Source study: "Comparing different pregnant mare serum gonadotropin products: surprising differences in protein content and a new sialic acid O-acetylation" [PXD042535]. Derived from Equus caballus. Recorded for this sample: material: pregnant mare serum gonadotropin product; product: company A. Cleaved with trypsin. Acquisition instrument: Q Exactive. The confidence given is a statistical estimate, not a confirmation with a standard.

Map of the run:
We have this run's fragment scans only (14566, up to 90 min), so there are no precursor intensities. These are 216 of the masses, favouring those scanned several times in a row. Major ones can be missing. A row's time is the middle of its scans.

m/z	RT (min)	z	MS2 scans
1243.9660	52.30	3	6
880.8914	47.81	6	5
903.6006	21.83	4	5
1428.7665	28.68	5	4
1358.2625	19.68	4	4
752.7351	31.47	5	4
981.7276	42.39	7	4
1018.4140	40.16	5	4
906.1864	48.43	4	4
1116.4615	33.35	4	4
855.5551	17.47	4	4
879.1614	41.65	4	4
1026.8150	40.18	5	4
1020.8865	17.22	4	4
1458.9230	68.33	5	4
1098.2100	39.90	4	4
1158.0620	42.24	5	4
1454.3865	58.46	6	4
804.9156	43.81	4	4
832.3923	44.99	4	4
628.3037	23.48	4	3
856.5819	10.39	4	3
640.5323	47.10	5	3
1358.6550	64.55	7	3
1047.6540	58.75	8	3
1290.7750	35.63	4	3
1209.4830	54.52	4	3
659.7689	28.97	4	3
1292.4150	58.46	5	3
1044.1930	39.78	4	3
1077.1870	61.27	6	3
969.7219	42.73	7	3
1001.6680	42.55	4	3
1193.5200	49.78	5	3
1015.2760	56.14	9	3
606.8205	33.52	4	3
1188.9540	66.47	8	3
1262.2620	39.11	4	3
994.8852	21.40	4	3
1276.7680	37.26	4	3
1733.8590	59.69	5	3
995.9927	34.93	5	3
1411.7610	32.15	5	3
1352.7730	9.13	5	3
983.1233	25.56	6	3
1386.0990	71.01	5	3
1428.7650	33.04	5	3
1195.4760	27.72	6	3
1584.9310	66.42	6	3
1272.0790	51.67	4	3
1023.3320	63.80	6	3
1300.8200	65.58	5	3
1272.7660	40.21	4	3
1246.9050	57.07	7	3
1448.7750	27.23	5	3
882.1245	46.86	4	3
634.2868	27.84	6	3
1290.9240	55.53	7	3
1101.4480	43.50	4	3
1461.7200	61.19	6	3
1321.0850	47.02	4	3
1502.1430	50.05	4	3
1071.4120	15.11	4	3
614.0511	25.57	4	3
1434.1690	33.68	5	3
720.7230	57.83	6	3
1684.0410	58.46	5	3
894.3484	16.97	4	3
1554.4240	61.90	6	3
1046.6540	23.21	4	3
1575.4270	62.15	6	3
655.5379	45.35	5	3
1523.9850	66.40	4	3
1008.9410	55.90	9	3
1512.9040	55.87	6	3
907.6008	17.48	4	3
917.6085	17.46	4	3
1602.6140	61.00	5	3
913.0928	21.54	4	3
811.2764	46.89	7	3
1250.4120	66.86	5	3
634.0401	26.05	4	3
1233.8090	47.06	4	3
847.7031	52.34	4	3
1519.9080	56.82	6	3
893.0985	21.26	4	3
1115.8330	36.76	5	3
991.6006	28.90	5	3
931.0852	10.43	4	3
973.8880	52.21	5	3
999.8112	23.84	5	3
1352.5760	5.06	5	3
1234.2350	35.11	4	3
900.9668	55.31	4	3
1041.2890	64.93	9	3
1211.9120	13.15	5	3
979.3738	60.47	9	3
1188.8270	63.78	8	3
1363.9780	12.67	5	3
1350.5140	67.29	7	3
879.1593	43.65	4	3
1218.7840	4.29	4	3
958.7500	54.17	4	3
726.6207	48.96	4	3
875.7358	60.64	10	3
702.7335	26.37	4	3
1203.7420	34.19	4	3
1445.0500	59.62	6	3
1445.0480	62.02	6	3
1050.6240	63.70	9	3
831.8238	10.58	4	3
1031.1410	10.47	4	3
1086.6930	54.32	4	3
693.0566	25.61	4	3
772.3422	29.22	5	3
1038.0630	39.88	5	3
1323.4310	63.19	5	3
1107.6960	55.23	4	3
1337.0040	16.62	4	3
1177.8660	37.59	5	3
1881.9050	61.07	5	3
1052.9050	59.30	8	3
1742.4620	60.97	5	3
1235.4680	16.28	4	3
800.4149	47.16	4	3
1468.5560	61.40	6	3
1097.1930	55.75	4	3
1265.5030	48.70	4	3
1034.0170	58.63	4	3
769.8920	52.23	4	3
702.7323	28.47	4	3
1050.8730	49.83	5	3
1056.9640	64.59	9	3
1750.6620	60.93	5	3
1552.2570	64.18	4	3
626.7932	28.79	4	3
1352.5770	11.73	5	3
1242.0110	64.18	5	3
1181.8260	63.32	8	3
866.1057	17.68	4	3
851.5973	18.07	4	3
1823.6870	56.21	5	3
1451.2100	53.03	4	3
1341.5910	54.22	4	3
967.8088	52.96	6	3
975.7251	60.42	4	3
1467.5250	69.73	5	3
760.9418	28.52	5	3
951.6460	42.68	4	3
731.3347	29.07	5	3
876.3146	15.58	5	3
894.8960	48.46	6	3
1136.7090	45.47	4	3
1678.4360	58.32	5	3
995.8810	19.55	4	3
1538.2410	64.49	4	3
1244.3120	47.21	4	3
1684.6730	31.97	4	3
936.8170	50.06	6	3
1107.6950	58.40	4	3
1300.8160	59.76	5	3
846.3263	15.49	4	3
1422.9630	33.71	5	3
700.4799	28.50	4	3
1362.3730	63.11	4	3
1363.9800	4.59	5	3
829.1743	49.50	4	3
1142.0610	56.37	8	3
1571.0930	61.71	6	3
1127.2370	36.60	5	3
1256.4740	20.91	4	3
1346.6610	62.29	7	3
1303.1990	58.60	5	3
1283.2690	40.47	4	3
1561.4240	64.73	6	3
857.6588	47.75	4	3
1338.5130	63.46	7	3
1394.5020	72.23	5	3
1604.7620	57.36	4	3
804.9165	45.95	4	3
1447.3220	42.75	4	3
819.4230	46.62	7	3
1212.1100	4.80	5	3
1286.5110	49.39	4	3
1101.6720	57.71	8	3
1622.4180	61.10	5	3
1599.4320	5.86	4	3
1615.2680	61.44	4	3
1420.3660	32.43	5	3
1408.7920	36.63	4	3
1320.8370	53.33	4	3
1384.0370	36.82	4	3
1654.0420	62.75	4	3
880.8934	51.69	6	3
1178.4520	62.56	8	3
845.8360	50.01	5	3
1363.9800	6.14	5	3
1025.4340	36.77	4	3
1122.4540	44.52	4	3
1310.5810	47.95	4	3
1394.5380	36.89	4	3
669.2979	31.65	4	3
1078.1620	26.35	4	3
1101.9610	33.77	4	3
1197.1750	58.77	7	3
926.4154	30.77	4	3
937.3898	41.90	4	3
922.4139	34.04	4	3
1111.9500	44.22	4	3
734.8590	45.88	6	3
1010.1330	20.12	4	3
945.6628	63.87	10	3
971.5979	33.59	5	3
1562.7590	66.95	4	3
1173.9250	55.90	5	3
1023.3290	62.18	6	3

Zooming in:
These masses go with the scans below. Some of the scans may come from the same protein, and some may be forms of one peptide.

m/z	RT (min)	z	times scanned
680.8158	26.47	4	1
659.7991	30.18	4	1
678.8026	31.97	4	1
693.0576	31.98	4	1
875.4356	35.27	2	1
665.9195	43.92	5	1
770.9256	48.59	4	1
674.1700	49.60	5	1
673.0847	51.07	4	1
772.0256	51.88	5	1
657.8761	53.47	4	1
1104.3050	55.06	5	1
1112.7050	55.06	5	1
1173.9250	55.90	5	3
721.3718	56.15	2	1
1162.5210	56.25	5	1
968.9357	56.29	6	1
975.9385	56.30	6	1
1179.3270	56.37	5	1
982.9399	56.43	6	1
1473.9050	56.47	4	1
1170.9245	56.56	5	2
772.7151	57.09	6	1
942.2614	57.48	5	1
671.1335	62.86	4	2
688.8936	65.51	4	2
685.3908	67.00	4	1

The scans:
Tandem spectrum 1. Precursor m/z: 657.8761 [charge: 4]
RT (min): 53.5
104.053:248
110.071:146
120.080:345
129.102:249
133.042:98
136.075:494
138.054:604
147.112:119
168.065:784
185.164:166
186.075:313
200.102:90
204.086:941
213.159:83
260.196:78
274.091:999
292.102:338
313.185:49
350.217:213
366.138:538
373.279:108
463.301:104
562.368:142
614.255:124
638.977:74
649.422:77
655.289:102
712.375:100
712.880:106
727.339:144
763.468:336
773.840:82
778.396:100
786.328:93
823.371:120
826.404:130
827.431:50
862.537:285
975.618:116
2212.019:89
Fragment matches: 147.11 [y(1) +K], 260.20 [y(2) +L], 373.28 [y(3) +L], 649.42 [y(5) +YI], 763.47 [y(6) +N], 862.54 [y(7) +V], 975.62 [y(8) +L], 213.16 [b(2) +IV], 350.22 [b(3) +H], 463.30 [b(4) +L], 562.37 [b(5) +V], 712.38 [b(13)²⁺], 827.43 [b(15)²⁺ +MV], 129.10 [y(1)-H2O], 185.16 [a(2)], 104.05 [immonium M], 110.07 [immonium H], 133.04 [immonium C(cam)], 136.08 [immonium Y], 712.88 [b(13)²⁺ 13C]
Putative peptide: IVHLVGGLC[Carbamidomethyl]KNTMMVLVNYILLK, high, 99%
Source protein: Serpin family A member 3 (SERPINA3, F6ZLR1)

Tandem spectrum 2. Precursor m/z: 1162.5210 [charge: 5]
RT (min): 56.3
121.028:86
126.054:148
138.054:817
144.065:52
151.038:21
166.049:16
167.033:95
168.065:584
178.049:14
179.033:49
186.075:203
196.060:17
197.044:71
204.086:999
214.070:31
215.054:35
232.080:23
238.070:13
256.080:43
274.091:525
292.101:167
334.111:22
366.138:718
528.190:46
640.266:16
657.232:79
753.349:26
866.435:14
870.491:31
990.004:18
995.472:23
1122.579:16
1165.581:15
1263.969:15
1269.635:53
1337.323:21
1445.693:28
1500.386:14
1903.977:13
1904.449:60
Fragment matches: 870.49 [y(7)], 1122.58 [y(9) +HD], 640.27 [b(6)], 753.35 [b(7) +I], 866.44 [b(8) +L], 995.47 [b(9) +E], 1165.58 [b(11) +GL], 138.05 [HexNAc fragment oxonium], 144.07 [HexNAc fragment oxonium], 168.07 [HexNAc-2H2O oxonium], 186.08 [HexNAc-H2O oxonium], 204.09 [HexNAc oxonium], 274.09 [NeuAc-H2O oxonium], 292.10 [NeuAc oxonium], 366.14 [HexHexNAc oxonium], 528.19 [Hex2HexNAc oxonium], 657.23 [HexHexNAcNeuAc oxonium], 1269.64 [Y1³⁺], 1337.32 [Y2³⁺]
Putative peptide: GDTHTQILEGLSFN[Glycan:HexNAc4Hex5NeuAc2]LTELAEAQIHDGFQHLLR, fairly high, 90%
Source protein: a variant or close relative of Serpin family A member 1 (SERPINA1, F7CYP1)

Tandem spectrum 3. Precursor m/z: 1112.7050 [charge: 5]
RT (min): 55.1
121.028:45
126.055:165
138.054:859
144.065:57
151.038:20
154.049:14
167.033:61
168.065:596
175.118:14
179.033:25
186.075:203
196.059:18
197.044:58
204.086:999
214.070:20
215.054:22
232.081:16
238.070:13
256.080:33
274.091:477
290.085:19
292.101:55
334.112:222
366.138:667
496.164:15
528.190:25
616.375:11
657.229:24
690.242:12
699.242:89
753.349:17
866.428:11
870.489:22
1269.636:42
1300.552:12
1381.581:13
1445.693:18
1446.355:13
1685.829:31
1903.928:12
Fragment matches: none made
Putative peptide: unidentified

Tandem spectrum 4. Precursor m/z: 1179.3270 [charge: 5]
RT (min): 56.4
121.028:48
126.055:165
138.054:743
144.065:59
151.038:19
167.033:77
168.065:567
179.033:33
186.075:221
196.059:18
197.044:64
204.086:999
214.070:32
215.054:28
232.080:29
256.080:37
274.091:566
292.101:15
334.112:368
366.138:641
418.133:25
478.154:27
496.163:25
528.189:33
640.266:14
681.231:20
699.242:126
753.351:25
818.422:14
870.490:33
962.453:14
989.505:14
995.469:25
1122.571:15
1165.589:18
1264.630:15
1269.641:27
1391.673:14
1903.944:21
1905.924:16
Fragment matches: none made
Putative peptide: no confident match

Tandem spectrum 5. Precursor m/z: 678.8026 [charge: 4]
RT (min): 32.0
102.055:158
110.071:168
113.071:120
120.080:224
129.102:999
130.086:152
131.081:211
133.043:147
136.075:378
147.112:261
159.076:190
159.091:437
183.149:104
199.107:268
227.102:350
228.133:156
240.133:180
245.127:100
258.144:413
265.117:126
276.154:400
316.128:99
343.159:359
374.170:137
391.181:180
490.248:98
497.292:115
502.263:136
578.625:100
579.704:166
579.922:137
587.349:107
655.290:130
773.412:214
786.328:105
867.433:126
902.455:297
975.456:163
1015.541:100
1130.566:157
Fragment matches: 147.11 [y(1) +K], 276.15 [y(2) +E], 391.18 [y(3) +D], 490.25 [y(4) +V], 579.92 [y(14)³⁺], 159.08 [b(2) +GT], 975.46 [b(8)], 129.10 [y(1)-H2O], 130.09 [y(1)-NH3], 258.14 [y(2)-H2O], 131.08 [a(2)], 199.11 [internal-EP-CO], 227.10 [internal-EP], 245.13 [internal-PF], 265.12 [internal-YT], 316.13 [internal-WE], 374.17 [internal-PFE], 502.26 [internal-EKPF], 102.06 [immonium E], 110.07 [immonium H], 120.08 [immonium F], 136.08 [immonium Y], 159.09 [immonium W]
Putative peptide: GTWEKPFEPEYTTEQDFHVDEK, fairly high, 90%
Source protein: a variant or close relative of Serpin family A member 1 (SERPINA1, F7CYP1)

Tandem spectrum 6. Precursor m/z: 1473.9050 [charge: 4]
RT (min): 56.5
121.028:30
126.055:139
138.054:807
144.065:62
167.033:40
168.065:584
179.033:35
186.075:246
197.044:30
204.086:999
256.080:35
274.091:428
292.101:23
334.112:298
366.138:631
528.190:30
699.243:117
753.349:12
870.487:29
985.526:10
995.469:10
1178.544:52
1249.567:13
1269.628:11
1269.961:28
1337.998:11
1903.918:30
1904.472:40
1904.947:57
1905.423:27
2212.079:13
Fragment matches: none made
Putative peptide: unknown

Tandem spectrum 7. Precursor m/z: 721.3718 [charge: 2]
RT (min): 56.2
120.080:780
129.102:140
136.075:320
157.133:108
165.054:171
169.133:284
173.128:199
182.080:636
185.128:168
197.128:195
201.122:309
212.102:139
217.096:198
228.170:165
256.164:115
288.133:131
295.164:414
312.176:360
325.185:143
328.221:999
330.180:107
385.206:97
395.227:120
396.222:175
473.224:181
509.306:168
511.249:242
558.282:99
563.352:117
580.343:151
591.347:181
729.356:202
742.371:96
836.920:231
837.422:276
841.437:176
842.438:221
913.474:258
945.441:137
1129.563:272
Fragment matches: 182.08 [y(1) +Y], 295.16 [y(2) +L], 185.13 [b(2) +IA], 396.22 [b(4) +PN], 509.31 [b(5) +L], 580.34 [b(6) +A], 842.44 [b(8) +DF], 913.47 [b(9) +A], 511.25 [y(4)-H2O], 729.36 [y(6)-H2O], 1129.56 [b(11)-H2O], 157.13 [a(2)], 173.13 [internal-SL-CO], 201.12 [internal-SL], 212.10 [internal-PN], 325.19 [internal-PNL], 120.08 [immonium F], 136.08 [immonium Y]
Putative peptide: IAPNLADFAFSLY, high, 99%
Source protein: Serpin family A member 1 (SERPINA1, F7CYP1)

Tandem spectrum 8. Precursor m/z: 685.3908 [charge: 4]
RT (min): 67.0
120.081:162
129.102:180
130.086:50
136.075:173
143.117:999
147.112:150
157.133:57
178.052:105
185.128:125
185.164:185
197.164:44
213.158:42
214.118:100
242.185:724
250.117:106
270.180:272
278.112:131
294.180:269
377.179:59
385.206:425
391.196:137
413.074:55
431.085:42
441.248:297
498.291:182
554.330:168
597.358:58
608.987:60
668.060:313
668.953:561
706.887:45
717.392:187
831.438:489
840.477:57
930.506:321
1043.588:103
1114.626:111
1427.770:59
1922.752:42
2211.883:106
Fragment matches: 147.11 [y(1) +K], 294.18 [y(2) +F], 441.25 [y(3) +F], 554.33 [y(4) +I], 717.39 [y(5) +Y], 831.44 [y(6) +N], 930.51 [y(7) +V], 1043.59 [y(8) +L], 1114.63 [y(9) +A], 270.18 [b(2) +[Carbamidomethyl]-IV], 385.21 [b(3) +D], 498.29 [b(4) +L], 597.36 [b(5) +V], 840.48 [b(7) +KD], 706.89 [b(12)²⁺], 129.10 [y(1)-H2O], 130.09 [y(1)-NH3], 143.12 [a(1)], 242.19 [a(2)], 157.13 [internal-LA-CO], 185.13 [internal-LA], 185.16 [internal-LV-CO], 213.16 [internal-LV], 214.12 [internal-VN], 250.12 [internal-NY-CO], 278.11 [internal-NY], 377.18 [internal-VNY], 391.20 [internal-NYI], 120.08 [immonium F], 136.08 [immonium Y]
Putative peptide: [Carbamidomethyl]-IVDLVKDLDKDTVLALVNYIFFK, medium, 75%; none of these, very low, 25%
Source protein: Serpin family A member 1 (SERPINA1, F7CYP1), if the peptide is right

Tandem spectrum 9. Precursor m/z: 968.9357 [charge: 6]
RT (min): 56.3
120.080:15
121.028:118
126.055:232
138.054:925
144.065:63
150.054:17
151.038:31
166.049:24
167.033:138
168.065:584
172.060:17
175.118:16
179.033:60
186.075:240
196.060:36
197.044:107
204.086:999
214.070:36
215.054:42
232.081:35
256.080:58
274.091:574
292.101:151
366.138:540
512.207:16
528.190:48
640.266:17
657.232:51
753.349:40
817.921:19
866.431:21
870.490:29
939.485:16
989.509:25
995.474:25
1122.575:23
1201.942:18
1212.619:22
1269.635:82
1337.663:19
Fragment matches: 175.12 [y(1) +R], 870.49 [y(7)], 1122.58 [y(9) +HD], 817.92 [y(14)²⁺], 989.51 [y(17)²⁺ +TEL], 512.21 [b(5)], 640.27 [b(6) +Q], 753.35 [b(7) +I], 866.43 [b(8) +L], 995.47 [b(9) +E], 138.05 [HexNAc fragment oxonium], 144.07 [HexNAc fragment oxonium], 168.07 [HexNAc-2H2O oxonium], 186.08 [HexNAc-H2O oxonium], 204.09 [HexNAc oxonium], 274.09 [NeuAc-H2O oxonium], 292.10 [NeuAc oxonium], 366.14 [HexHexNAc oxonium], 528.19 [Hex2HexNAc oxonium], 657.23 [HexHexNAcNeuAc oxonium], 1201.94 [Y0³⁺], 1269.64 [Y1³⁺], 120.08 [immonium F]
Putative peptide: GDTHTQILEGLSFN[Glycan:HexNAc4Hex5NeuAc2]LTELAEAQIHDGFQHLLR, fairly high, 90%
Source protein: a variant or close relative of Serpin family A member 1 (SERPINA1, F7CYP1)

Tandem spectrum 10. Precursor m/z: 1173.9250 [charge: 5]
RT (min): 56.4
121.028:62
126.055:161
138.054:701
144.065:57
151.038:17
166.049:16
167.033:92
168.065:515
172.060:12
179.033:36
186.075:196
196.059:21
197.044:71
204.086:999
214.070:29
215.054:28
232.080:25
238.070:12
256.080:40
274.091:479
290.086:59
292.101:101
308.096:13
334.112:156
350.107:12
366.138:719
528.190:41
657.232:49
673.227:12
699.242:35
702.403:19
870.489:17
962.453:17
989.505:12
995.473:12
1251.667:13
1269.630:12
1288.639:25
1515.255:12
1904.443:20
Fragment matches: none made
Putative peptide: unidentified

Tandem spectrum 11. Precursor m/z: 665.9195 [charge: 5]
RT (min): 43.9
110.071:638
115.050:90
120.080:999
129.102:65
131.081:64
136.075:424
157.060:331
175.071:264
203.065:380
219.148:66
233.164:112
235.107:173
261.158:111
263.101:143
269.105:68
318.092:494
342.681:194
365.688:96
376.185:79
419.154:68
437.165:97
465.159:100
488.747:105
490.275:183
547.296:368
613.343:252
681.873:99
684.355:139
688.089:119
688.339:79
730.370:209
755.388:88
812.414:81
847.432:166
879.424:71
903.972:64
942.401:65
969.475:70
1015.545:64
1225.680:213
Fragment matches: 490.28 [y(4)], 547.30 [y(5) +G], 684.36 [y(6) +H], 342.68 [y(6)²⁺], 755.39 [y(7) +A], 1015.55 [y(9) +FL], 1225.68 [y(11) +PI], 613.34 [y(11)²⁺], 681.87 [y(12)²⁺ +H], 847.43 [y(15)²⁺ +AEM], 903.97 [y(16)²⁺ +L], 203.07 [b(2) +SD], 318.09 [b(3) +D], 465.16 [b(4) +F], 175.07 [a(2)], 437.17 [a(4)], 233.16 [internal-FL-CO], 235.11 [internal-DF-CO], 261.16 [internal-FL], 263.10 [internal-DF], 269.11 [internal-MH], 376.19 [internal-DFL], 110.07 [immonium H], 120.08 [immonium F], 136.08 [immonium Y]
Putative peptide: SDDFLLGNHGYDNALAEMHPIFLAHGPAFR, low, 40%; none of these, low, 60%

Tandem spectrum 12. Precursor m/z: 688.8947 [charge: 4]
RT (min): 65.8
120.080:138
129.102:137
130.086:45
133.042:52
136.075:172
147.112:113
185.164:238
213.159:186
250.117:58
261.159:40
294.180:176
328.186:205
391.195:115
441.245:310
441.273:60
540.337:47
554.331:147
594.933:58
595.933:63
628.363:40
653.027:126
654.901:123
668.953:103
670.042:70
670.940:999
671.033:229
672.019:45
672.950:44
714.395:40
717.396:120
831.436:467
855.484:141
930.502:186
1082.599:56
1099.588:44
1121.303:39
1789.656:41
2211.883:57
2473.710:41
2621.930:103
Fragment matches: 147.11 [y(1) +K], 294.18 [y(2) +F], 441.25 [y(3) +F], 554.33 [y(4) +I], 717.40 [y(5) +Y], 831.44 [y(6) +N], 930.50 [y(7) +V], 213.16 [b(2) +IV], 328.19 [b(3) +D], 441.27 [b(4) +L], 540.34 [b(5) +V], 1082.60 [b(9)], 855.48 [b(15)²⁺], 129.10 [y(1)-H2O], 130.09 [y(1)-NH3], 185.16 [a(2)], 261.16 [internal-IF], 391.20 [internal-NYI], 120.08 [immonium F], 136.08 [immonium Y]
Putative peptide: IVDLVK[Carbamidomethyl]DLEKDTVLALVNYIFFK, very low, 35%; IVDLVKD[Carbamidomethyl]LEKDTVLALVNYIFFK, very low, 15%; IVDLVKDLE[Carbamidomethyl]KDTVLALVNYIFFK, very low, 15%; none of these, very low, 35%
Source protein: a variant or close relative of Serpin family A member 1 (SERPINA1, F7CYP1), if the peptide is right

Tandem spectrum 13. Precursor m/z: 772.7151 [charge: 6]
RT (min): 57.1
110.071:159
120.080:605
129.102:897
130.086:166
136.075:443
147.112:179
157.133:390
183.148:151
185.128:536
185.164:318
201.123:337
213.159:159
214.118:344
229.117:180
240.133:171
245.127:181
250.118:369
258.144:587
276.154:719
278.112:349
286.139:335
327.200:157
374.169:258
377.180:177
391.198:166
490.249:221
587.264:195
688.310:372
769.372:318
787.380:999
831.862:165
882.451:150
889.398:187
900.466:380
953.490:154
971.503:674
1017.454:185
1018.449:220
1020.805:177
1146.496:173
Fragment matches: 147.11 [y(1) +K], 276.15 [y(2) +E], 490.25 [y(4) +VD], 889.40 [y(7) +DFH], 1017.45 [y(8) +Q], 1146.50 [y(9) +E], 229.12 [b(2) +DL], 587.26 [b(5) +DKD], 688.31 [b(6) +T], 787.38 [b(7) +V], 900.47 [b(8) +L], 971.50 [b(9) +A], 129.10 [y(1)-H2O], 130.09 [y(1)-NH3], 258.14 [y(2)-H2O], 769.37 [b(7)-H2O], 882.45 [b(8)-H2O], 953.49 [b(9)-H2O], 201.12 [a(2)], 157.13 [internal-LA-CO], 185.13 [internal-LA], 185.16 [internal-VL-CO], 213.16 [internal-VL], 214.12 [internal-VN], 245.13 [internal-PF], 250.12 [internal-NY-CO], 278.11 [internal-NY], 327.20 [internal-LVN], 374.17 [internal-PFE], 377.18 [internal-VNY], 391.20 [internal-NYI], 110.07 [immonium H], 120.08 [immonium F], 136.08 [immonium Y], 1018.45 [y(8) 13C]
Putative peptide: DLDKDTVLALVNYIFFKGTWEKPFEPESTTEQDFHVDEK, fairly high, 90%
Source protein: a variant or close relative of Serpin family A member 1 (SERPINA1, F7CYP1)

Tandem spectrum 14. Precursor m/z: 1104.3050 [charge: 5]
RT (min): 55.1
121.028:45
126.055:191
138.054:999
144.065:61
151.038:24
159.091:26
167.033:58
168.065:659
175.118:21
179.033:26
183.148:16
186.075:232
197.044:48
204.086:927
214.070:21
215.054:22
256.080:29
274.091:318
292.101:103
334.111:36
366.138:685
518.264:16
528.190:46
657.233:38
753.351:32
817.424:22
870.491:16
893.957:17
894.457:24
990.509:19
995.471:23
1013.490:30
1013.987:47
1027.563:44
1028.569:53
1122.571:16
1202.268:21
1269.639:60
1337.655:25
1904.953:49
Fragment matches: none made
Putative peptide: no confident match

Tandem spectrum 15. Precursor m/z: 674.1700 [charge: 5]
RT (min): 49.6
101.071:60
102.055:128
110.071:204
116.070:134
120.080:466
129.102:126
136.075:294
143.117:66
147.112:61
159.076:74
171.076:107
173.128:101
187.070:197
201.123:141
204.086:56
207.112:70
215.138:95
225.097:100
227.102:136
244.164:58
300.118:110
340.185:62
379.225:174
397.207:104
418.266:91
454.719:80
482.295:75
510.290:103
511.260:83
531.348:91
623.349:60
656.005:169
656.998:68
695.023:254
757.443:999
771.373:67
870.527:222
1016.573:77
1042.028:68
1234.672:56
Fragment matches: 147.11 [y(1) +K], 418.27 [y(4) +GIT], 531.35 [y(5) +L], 757.44 [y(7) +PE], 379.23 [y(7)²⁺], 870.53 [y(8) +L], 225.10 [b(2) +HS], 771.37 [b(7)], 454.72 [b(8)²⁺ +H], 511.26 [b(9)²⁺ +L], 1042.03 [b(19)²⁺], 695.02 [b(19)³⁺], 129.10 [y(1)-H2O], 116.07 [y(2)-NH3²⁺], 201.12 [y(4)-NH3²⁺], 159.08 [internal-GT], 215.14 [internal-LT], 227.10 [internal-PE], 340.19 [internal-LPE], 397.21 [internal-PELG], 510.29 [internal-PELGI], 102.06 [immonium E], 110.07 [immonium H], 120.08 [immonium F], 136.08 [immonium Y]
Putative peptide: HSSFVNVHLPKLSISGTYDLTSILPELGITK, fairly high, 90%
Source protein: a variant or close relative of Serpin family A member 1 (SERPINA1, F7CYP1)

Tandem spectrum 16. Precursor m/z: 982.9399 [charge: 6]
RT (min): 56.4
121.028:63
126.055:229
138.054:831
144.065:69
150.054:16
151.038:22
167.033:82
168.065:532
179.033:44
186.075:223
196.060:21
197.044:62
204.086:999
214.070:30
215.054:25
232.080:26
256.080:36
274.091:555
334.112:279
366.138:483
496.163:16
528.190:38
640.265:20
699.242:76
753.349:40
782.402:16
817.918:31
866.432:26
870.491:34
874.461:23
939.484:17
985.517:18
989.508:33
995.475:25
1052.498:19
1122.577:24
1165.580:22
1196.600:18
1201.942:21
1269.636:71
Fragment matches: 870.49 [y(7)], 985.52 [y(8) +D], 1122.58 [y(9) +H], 782.40 [y(13)²⁺], 817.92 [y(14)²⁺ +A], 874.46 [y(15)²⁺ +L], 989.51 [y(17)²⁺ +TE], 640.27 [b(6)], 753.35 [b(7) +I], 866.43 [b(8) +L], 995.48 [b(9) +E], 1052.50 [b(10) +G], 1165.58 [b(11) +L], 138.05 [HexNAc fragment oxonium], 144.07 [HexNAc fragment oxonium], 168.07 [HexNAc-2H2O oxonium], 186.08 [HexNAc-H2O oxonium], 204.09 [HexNAc oxonium], 274.09 [NeuAc-H2O oxonium], 366.14 [HexHexNAc oxonium], 528.19 [Hex2HexNAc oxonium], 1201.94 [Y0³⁺], 1269.64 [Y1³⁺]
Putative peptide: GDTHTQILEGLSFNLTELAEAQIHDGFQHLLR carrying about 2288 Da of N-glycan of unsettled composition, taking the precursor as the M+1 isotope peak, fairly high, 90%
Source protein: a variant or close relative of Serpin family A member 1 (SERPINA1, F7CYP1)

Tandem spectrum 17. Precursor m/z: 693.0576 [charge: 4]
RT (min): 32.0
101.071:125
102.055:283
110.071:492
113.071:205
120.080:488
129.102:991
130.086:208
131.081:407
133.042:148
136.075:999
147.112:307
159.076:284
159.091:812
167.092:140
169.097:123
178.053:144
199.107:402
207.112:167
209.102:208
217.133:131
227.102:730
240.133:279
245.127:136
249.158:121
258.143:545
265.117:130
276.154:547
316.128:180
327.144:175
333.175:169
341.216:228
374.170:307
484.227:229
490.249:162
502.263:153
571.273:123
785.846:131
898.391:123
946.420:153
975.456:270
Fragment matches: 147.11 [y(1) +K], 276.15 [y(2) +E], 490.25 [y(4) +VD], 946.42 [y(7) +DFH[Carbamidomethyl]], 159.08 [b(2) +GT], 975.46 [b(8)], 129.10 [y(1)-H2O], 130.09 [y(1)-NH3], 258.14 [y(2)-H2O], 327.14 [b(3)-H2O], 131.08 [a(2)], 199.11 [internal-EP-CO], 217.13 [internal-PF-CO], 227.10 [internal-EP], 245.13 [internal-PF], 265.12 [internal-YT], 316.13 [internal-WE], 374.17 [internal-PFE], 502.26 [internal-EKPF], 101.07 [immonium Q], 102.06 [immonium E], 110.07 [immonium H], 120.08 [immonium F], 136.08 [immonium Y], 159.09 [immonium W]
Putative peptide: GTWEKPFEPEYTTEQDFH[Carbamidomethyl]VDEK, very low, 35%; none of these, medium, 65%
Source protein: a variant or close relative of Serpin family A member 1 (SERPINA1, F7CYP1), if the peptide is right

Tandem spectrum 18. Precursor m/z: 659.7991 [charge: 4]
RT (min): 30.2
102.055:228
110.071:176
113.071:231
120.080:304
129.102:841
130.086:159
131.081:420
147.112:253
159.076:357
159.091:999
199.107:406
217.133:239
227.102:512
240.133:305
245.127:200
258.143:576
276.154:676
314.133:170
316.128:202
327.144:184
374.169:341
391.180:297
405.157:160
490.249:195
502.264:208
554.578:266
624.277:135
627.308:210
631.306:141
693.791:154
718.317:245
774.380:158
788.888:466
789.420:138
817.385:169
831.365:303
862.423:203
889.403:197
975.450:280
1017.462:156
Against scan 13, this peptide measures about 1995.08 Da lighter. The peaks in common include that scan's y(1), y(2), y(4), y(7) and y(8).
Fragment matches: 147.11 [y(1) +K], 276.15 [y(2) +E], 391.18 [y(3) +D], 490.25 [y(4) +V], 627.31 [y(5) +H], 774.38 [y(6) +F], 889.40 [y(7) +D], 1017.46 [y(8) +Q], 624.28 [y(10)²⁺ +TE], 718.32 [y(12)²⁺ +ST], 831.37 [y(14)²⁺ +PE], 554.58 [y(14)³⁺], 159.08 [b(2) +GT], 975.45 [b(8)], 129.10 [y(1)-H2O], 130.09 [y(1)-NH3], 258.14 [y(2)-H2O], 327.14 [b(3)-H2O], 131.08 [a(2)], 199.11 [internal-EP-CO], 217.13 [internal-PF-CO], 227.10 [internal-EP], 245.13 [internal-PF], 314.13 [internal-PES], 316.13 [internal-WE], 374.17 [internal-PFE], 502.26 [internal-EKPF], 102.06 [immonium E], 110.07 [immonium H], 120.08 [immonium F], 159.09 [immonium W]
Putative peptide: GTWEKPFEPESTTEQDFHVDEK, high, 99%
Source protein: a variant or close relative of Serpin family A member 1 (SERPINA1, F7CYP1)

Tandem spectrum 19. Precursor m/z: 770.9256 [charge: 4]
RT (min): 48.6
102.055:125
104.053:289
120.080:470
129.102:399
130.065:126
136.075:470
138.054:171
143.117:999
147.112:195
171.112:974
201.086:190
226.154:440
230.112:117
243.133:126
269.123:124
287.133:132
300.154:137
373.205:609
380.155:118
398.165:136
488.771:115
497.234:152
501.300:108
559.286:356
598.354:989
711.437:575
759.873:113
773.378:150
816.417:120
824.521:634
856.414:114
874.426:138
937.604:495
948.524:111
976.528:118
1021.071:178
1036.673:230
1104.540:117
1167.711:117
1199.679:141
Fragment matches: 147.11 [y(1) +K], 373.21 [y(3) +PE], 501.30 [y(4) +K], 598.35 [y(5) +P], 711.44 [y(6) +L], 824.52 [y(7) +I], 937.60 [y(8) +L], 1036.67 [y(9) +V], 1167.71 [y(10) +M], 1021.07 [y(18)²⁺], 171.11 [b(2) +VA], 300.15 [b(3) +E], 129.10 [y(1)-H2O], 143.12 [a(2)], 201.09 [internal-AE], 226.15 [internal-PK], 230.11 [internal-TQ], 243.13 [internal-IE], 269.12 [internal-GTQ-H2O], 287.13 [internal-GTQ], 102.06 [immonium E], 104.05 [immonium M], 120.08 [immonium F]
Putative peptide: VAEGTQVIELPFKGDDITMVLILPKPEK, fairly high, 90%
Source protein: Antithrombin-III (SERPINC1, A0A9L0S3J2)

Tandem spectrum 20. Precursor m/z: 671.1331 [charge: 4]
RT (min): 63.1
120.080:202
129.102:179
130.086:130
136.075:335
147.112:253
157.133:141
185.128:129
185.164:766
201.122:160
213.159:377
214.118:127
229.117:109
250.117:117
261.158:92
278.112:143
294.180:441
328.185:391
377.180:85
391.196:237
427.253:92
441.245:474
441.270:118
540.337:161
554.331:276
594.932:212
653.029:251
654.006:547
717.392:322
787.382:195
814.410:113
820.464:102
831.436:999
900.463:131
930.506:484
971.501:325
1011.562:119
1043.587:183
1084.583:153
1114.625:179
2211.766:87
Fragment matches: 147.11 [y(1) +K], 294.18 [y(2) +F], 441.25 [y(3) +F], 554.33 [y(4) +I], 717.39 [y(5) +Y], 831.44 [y(6) +N], 930.51 [y(7) +V], 1043.59 [y(8) +L], 1114.63 [y(9) +A], 213.16 [b(2) +IV], 328.19 [b(3) +D], 441.27 [b(4) +L], 540.34 [b(5) +V], 1011.56 [b(9)], 129.10 [y(1)-H2O], 130.09 [y(1)-NH3], 814.41 [y(6)-NH3], 185.16 [a(2)], 157.13 [internal-LA-CO], 185.13 [internal-LA], 201.12 [internal-TV], 214.12 [internal-VN], 229.12 [internal-DL], 250.12 [internal-NY-CO], 261.16 [internal-IF], 278.11 [internal-NY], 377.18 [internal-VNY], 391.20 [internal-NYI], 427.25 [internal-VDLV], 120.08 [immonium F], 136.08 [immonium Y]
Putative peptide: IVDLVKDLDKDTVLALVNYIFFK, high, 99%
Source protein: Serpin family A member 1 (SERPINA1, F7CYP1)

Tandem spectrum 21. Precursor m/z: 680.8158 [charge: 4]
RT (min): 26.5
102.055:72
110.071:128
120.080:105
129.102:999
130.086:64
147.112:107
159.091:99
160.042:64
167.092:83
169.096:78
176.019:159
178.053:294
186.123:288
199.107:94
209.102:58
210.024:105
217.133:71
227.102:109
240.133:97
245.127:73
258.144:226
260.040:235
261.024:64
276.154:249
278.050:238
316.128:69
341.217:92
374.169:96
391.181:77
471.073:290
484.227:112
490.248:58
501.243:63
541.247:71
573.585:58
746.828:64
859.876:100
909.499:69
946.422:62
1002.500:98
Fragment matches: 147.11 [y(1) +K], 276.15 [y(2) +E], 391.18 [y(3) +D], 490.25 [y(4) +V], 946.42 [y(7) +DFH[Carbamidomethyl]], 746.83 [y(12)²⁺], 859.88 [y(14)²⁺ +PE], 573.59 [y(14)³⁺], 186.12 [b(2) +GK], 501.24 [b(4) +WE], 1002.50 [b(8)], 129.10 [y(1)-H2O], 130.09 [y(1)-NH3], 258.14 [y(2)-H2O], 169.10 [b(2)-NH3], 374.17 [internal-PFE], 102.06 [immonium E], 110.07 [immonium H], 120.08 [immonium F], 159.09 [immonium W]
Putative peptide: GKWEKPFEPESTTEQDFH[Carbamidomethyl]VDEK, very low, 35%; none of these, medium, 65%
Source protein: Serpin family A member 1 (SERPINA1, F7CYP1), if the peptide is right

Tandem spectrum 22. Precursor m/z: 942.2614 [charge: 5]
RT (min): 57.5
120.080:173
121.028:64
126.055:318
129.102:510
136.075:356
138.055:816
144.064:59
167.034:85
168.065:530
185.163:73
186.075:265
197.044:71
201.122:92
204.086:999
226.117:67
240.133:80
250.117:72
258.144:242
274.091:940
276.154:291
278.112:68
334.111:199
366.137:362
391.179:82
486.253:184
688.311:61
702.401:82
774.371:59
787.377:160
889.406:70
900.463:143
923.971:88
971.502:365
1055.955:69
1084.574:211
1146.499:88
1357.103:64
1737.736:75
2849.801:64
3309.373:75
Fragment matches: 276.15 [y(2) +EK], 391.18 [y(3) +D], 774.37 [y(6) +FHV], 889.41 [y(7) +D], 1146.50 [y(9) +EQ], 1737.74 [y(14)], 1055.96 [y(17)²⁺ +PFE], 688.31 [b(6)], 787.38 [b(7) +V], 900.46 [b(8) +L], 971.50 [b(9) +A], 486.25 [b(9)²⁺], 1084.57 [b(10) +L], 129.10 [y(1)-H2O], 258.14 [y(2)-H2O], 201.12 [a(2)], 120.08 [immonium F], 136.08 [immonium Y]
Putative peptide: DLDKDTVLALVNYIFFKGTWEKPFEPEYTTEQDFHVDEK, fairly high, 90%
Source protein: a variant or close relative of Serpin family A member 1 (SERPINA1, F7CYP1)

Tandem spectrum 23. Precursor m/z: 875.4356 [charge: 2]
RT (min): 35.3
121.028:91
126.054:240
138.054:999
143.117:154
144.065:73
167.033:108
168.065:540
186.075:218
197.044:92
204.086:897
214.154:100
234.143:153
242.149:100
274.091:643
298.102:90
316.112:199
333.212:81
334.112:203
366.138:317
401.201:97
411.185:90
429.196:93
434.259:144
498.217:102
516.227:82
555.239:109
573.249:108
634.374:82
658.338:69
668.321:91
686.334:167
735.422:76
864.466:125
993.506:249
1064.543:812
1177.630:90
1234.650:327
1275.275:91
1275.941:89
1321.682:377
Fragment matches: 234.14 [y(2) +SK], 333.21 [y(3) +V], 434.26 [y(4) +T], 634.37 [y(6) +SL], 735.42 [y(7) +T], 864.47 [y(8) +E], 993.51 [y(9) +E], 1064.54 [y(10) +A], 1177.63 [y(11) +I], 1234.65 [y(12) +G], 1321.68 [y(13) +S], 316.11 [b(3) +EAD], 429.20 [b(4) +L], 516.23 [b(5) +S], 573.25 [b(6) +G], 686.33 [b(7) +I], 298.10 [b(3)-H2O], 411.19 [b(4)-H2O], 498.22 [b(5)-H2O], 555.24 [b(6)-H2O], 668.32 [b(7)-H2O], 401.20 [a(4)], 658.34 [a(7)], 242.15 [internal-GIA]
Putative peptide: EADLSGIAEETSLTVSK, high, 99%
Source protein: Serpin family A member 1 (SERPINA1, F7CYP1)

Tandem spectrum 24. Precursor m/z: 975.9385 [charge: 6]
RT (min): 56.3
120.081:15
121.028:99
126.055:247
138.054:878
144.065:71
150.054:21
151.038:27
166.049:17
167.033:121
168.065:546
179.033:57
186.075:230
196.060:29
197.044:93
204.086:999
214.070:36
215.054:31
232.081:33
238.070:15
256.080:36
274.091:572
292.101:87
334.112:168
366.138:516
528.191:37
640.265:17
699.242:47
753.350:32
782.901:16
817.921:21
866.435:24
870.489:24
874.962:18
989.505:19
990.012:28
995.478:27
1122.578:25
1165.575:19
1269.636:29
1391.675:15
Fragment matches: none made
Putative peptide: unassigned

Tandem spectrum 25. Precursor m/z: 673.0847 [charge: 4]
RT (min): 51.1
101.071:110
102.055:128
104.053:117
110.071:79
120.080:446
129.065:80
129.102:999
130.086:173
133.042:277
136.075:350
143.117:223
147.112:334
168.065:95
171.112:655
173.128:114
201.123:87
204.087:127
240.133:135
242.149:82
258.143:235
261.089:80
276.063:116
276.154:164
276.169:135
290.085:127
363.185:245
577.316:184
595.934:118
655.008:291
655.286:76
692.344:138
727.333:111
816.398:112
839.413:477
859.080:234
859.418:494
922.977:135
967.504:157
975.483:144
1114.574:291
Fragment matches: 147.11 [y(1) +K], 276.15 [y(2) +E], 363.19 [y(3) +S], 577.32 [y(5) +TI], 692.34 [y(6) +D], 839.41 [y(7) +F], 967.50 [y(8) +K], 1114.57 [y(9) +F], 816.40 [y(20)³⁺], 859.08 [y(22)³⁺ +GA], 171.11 [b(2) +LG], 242.15 [b(3) +A], 129.10 [y(1)-H2O], 130.09 [y(1)-NH3], 258.14 [y(2)-H2O], 143.12 [a(2)], 101.07 [internal-GA-CO], 129.07 [internal-GA], 173.13 [internal-IS-CO], 201.12 [internal-IS], 261.09 [internal-ME], 276.06 [internal-C[Carbamidomethyl]D], 276.17 [internal-FK], 102.06 [immonium E], 104.05 [immonium M], 120.08 [immonium F], 133.04 [immonium C(cam)], 859.42 [y(22)³⁺ 13C]
Putative peptide: LGAC[Carbamidomethyl]DNTLKELMEVFKFDTISEK with an M+1 precursor, medium, 80%; LGAC[Carbamidomethyl]DN[Deamidated]TLKELMEVFKFDTISEK, very low, 5%; none of these, very low, 15%
Source protein: Antithrombin-III (SERPINC1, A0A9L0S3J2)

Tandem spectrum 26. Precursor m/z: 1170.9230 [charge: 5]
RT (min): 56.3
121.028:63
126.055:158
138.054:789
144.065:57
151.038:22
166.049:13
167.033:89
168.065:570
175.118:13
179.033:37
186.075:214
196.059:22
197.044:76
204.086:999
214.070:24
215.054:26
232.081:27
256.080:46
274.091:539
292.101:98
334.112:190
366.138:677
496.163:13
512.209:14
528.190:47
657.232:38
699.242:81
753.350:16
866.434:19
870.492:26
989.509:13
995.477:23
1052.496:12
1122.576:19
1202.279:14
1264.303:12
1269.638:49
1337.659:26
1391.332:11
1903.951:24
Fragment matches: 175.12 [y(1) +R], 870.49 [y(7)], 1122.58 [y(9) +HD], 989.51 [y(17)²⁺], 512.21 [b(5)], 753.35 [b(7) +QI], 866.43 [b(8) +L], 995.48 [b(9) +E], 1052.50 [b(10) +G], 138.05 [HexNAc fragment oxonium], 144.07 [HexNAc fragment oxonium], 168.07 [HexNAc-2H2O oxonium], 186.08 [HexNAc-H2O oxonium], 204.09 [HexNAc oxonium], 274.09 [NeuAc-H2O oxonium], 292.10 [NeuAc oxonium], 366.14 [HexHexNAc oxonium], 528.19 [Hex2HexNAc oxonium], 657.23 [HexHexNAcNeuAc oxonium], 1269.64 [Y1³⁺], 1391.33 [Y3³⁺], 1903.95 [Y1²⁺]
Putative peptide: GDTHTQILEGLSFN[Glycan:HexNAc5Hex4NeuAc2]LTELAEAQIHDGFQHLLR with an M+1 precursor, fairly high, 90%
Source protein: a variant or close relative of Serpin family A member 1 (SERPINA1, F7CYP1)

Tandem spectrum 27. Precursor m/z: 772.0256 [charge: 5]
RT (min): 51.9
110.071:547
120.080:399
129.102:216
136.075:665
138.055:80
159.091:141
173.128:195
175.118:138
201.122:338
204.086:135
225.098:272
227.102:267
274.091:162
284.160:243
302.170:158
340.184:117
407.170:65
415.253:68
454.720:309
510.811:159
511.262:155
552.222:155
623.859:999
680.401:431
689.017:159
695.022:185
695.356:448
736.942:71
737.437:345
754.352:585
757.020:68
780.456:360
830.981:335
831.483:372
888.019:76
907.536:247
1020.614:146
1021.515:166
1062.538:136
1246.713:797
Compared with scan 15, this peptide measures about 489.28 Da heavier. Shared peaks include scan 15's b(2), b(8)²⁺, b(9)²⁺ and b(19)³⁺. Moved by the same mass, divided by the ion's charge: that scan's y(4) to 907.54 (y(8) here), y(5) to 1020.61 (y(9) here), y(7) to 1246.71 (y(11) here), y(7)²⁺ to 623.86 (y(11)²⁺ here).
Fragment matches: 175.12 [y(1) +R], 907.54 [y(8)], 1020.61 [y(9) +L], 510.81 [y(9)²⁺], 1246.71 [y(11) +PE], 623.86 [y(11)²⁺], 680.40 [y(12)²⁺ +L], 736.94 [y(13)²⁺ +I], 780.46 [y(14)²⁺ +S], 830.98 [y(15)²⁺ +T], 225.10 [b(2) +HS], 454.72 [b(8)²⁺], 1021.52 [b(9) +L], 511.26 [b(9)²⁺], 695.02 [b(19)³⁺], 754.35 [b(7)-NH3], 173.13 [internal-LS-CO], 201.12 [internal-LS], 227.10 [internal-PE], 284.16 [internal-LTS-H2O], 302.17 [internal-LTS], 340.18 [internal-LPE], 415.25 [internal-LTSI], 110.07 [immonium H], 120.08 [immonium F], 136.08 [immonium Y], 695.36 [b(19)³⁺ 13C], 831.48 [y(15)²⁺ 13C]
Putative peptide: HSSFVNVHLPKLSISGTYDLTSILPELGITKVFSR, fairly high, 90%
Source protein: a variant or close relative of Serpin family A member 1 (SERPINA1, F7CYP1)

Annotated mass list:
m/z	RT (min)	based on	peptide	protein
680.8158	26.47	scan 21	GKWEKPFEPESTTEQDFH[Carbamidomethyl]VDEK (only a guess)	SERPINA1, if the peptide is right
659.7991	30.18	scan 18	GTWEKPFEPESTTEQDFHVDEK	a variant or close relative of SERPINA1
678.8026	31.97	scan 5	GTWEKPFEPEYTTEQDFHVDEK	a variant or close relative of SERPINA1
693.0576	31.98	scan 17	GTWEKPFEPEYTTEQDFH[Carbamidomethyl]VDEK (only a guess)	a variant or close relative of SERPINA1, if the peptide is right
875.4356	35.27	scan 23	EADLSGIAEETSLTVSK	SERPINA1
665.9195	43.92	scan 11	SDDFLLGNHGYDNALAEMHPIFLAHGPAFR (only a guess)	-
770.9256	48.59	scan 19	VAEGTQVIELPFKGDDITMVLILPKPEK	SERPINC1
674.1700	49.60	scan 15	HSSFVNVHLPKLSISGTYDLTSILPELGITK	a variant or close relative of SERPINA1
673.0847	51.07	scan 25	LGAC[Carbamidomethyl]DNTLKELMEVFKFDTISEK with an M+1 precursor (uncertain)	SERPINC1
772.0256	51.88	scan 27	HSSFVNVHLPKLSISGTYDLTSILPELGITKVFSR	a variant or close relative of SERPINA1
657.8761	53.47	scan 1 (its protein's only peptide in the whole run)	IVHLVGGLC[Carbamidomethyl]KNTMMVLVNYILLK	SERPINA3 (rests on one peptide)
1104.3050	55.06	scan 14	unknown	-
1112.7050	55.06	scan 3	unknown	-
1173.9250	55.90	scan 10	unknown	-
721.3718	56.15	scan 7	IAPNLADFAFSLY	SERPINA1
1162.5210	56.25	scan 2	GDTHTQILEGLSFN[Glycan:HexNAc4Hex5NeuAc2]LTELAEAQIHDGFQHLLR	a variant or close relative of SERPINA1
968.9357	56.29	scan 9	GDTHTQILEGLSFN[Glycan:HexNAc4Hex5NeuAc2]LTELAEAQIHDGFQHLLR	a variant or close relative of SERPINA1
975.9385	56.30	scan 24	unknown	-
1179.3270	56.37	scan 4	unknown	-
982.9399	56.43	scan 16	GDTHTQILEGLSFNLTELAEAQIHDGFQHLLR with an N-glycan of about 2288 Da, composition not settled, taking the precursor as the M+1 isotope peak	a variant or close relative of SERPINA1
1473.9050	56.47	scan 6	unknown	-
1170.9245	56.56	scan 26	GDTHTQILEGLSFN[Glycan:HexNAc5Hex4NeuAc2]LTELAEAQIHDGFQHLLR with an M+1 precursor	a variant or close relative of SERPINA1
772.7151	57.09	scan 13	DLDKDTVLALVNYIFFKGTWEKPFEPESTTEQDFHVDEK	a variant or close relative of SERPINA1
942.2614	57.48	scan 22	DLDKDTVLALVNYIFFKGTWEKPFEPEYTTEQDFHVDEK	a variant or close relative of SERPINA1
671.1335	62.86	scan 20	IVDLVKDLDKDTVLALVNYIFFK	SERPINA1
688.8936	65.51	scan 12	IVDLVK[Carbamidomethyl]DLEKDTVLALVNYIFFK (only a guess)	a variant or close relative of SERPINA1, if the peptide is right
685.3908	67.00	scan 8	[Carbamidomethyl]-IVDLVKDLDKDTVLALVNYIFFK (uncertain)	SERPINA1, if the peptide is right

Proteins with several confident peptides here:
- Scans 2, 5, 7, 9, 13, 15, 16, 18, 20, 22, 23, 26 and 27: 10 peptides of Serpin family A member 1 (SERPINA1, F7CYP1) or of its close relatives. Scans 8, 12, 17 and 21 may belong here too.
- Scans 19 and 25: 2 peptides of Antithrombin-III (SERPINC1, A0A9L0S3J2). These scans cover residues 186-208 and 357-384 of its 524 residues.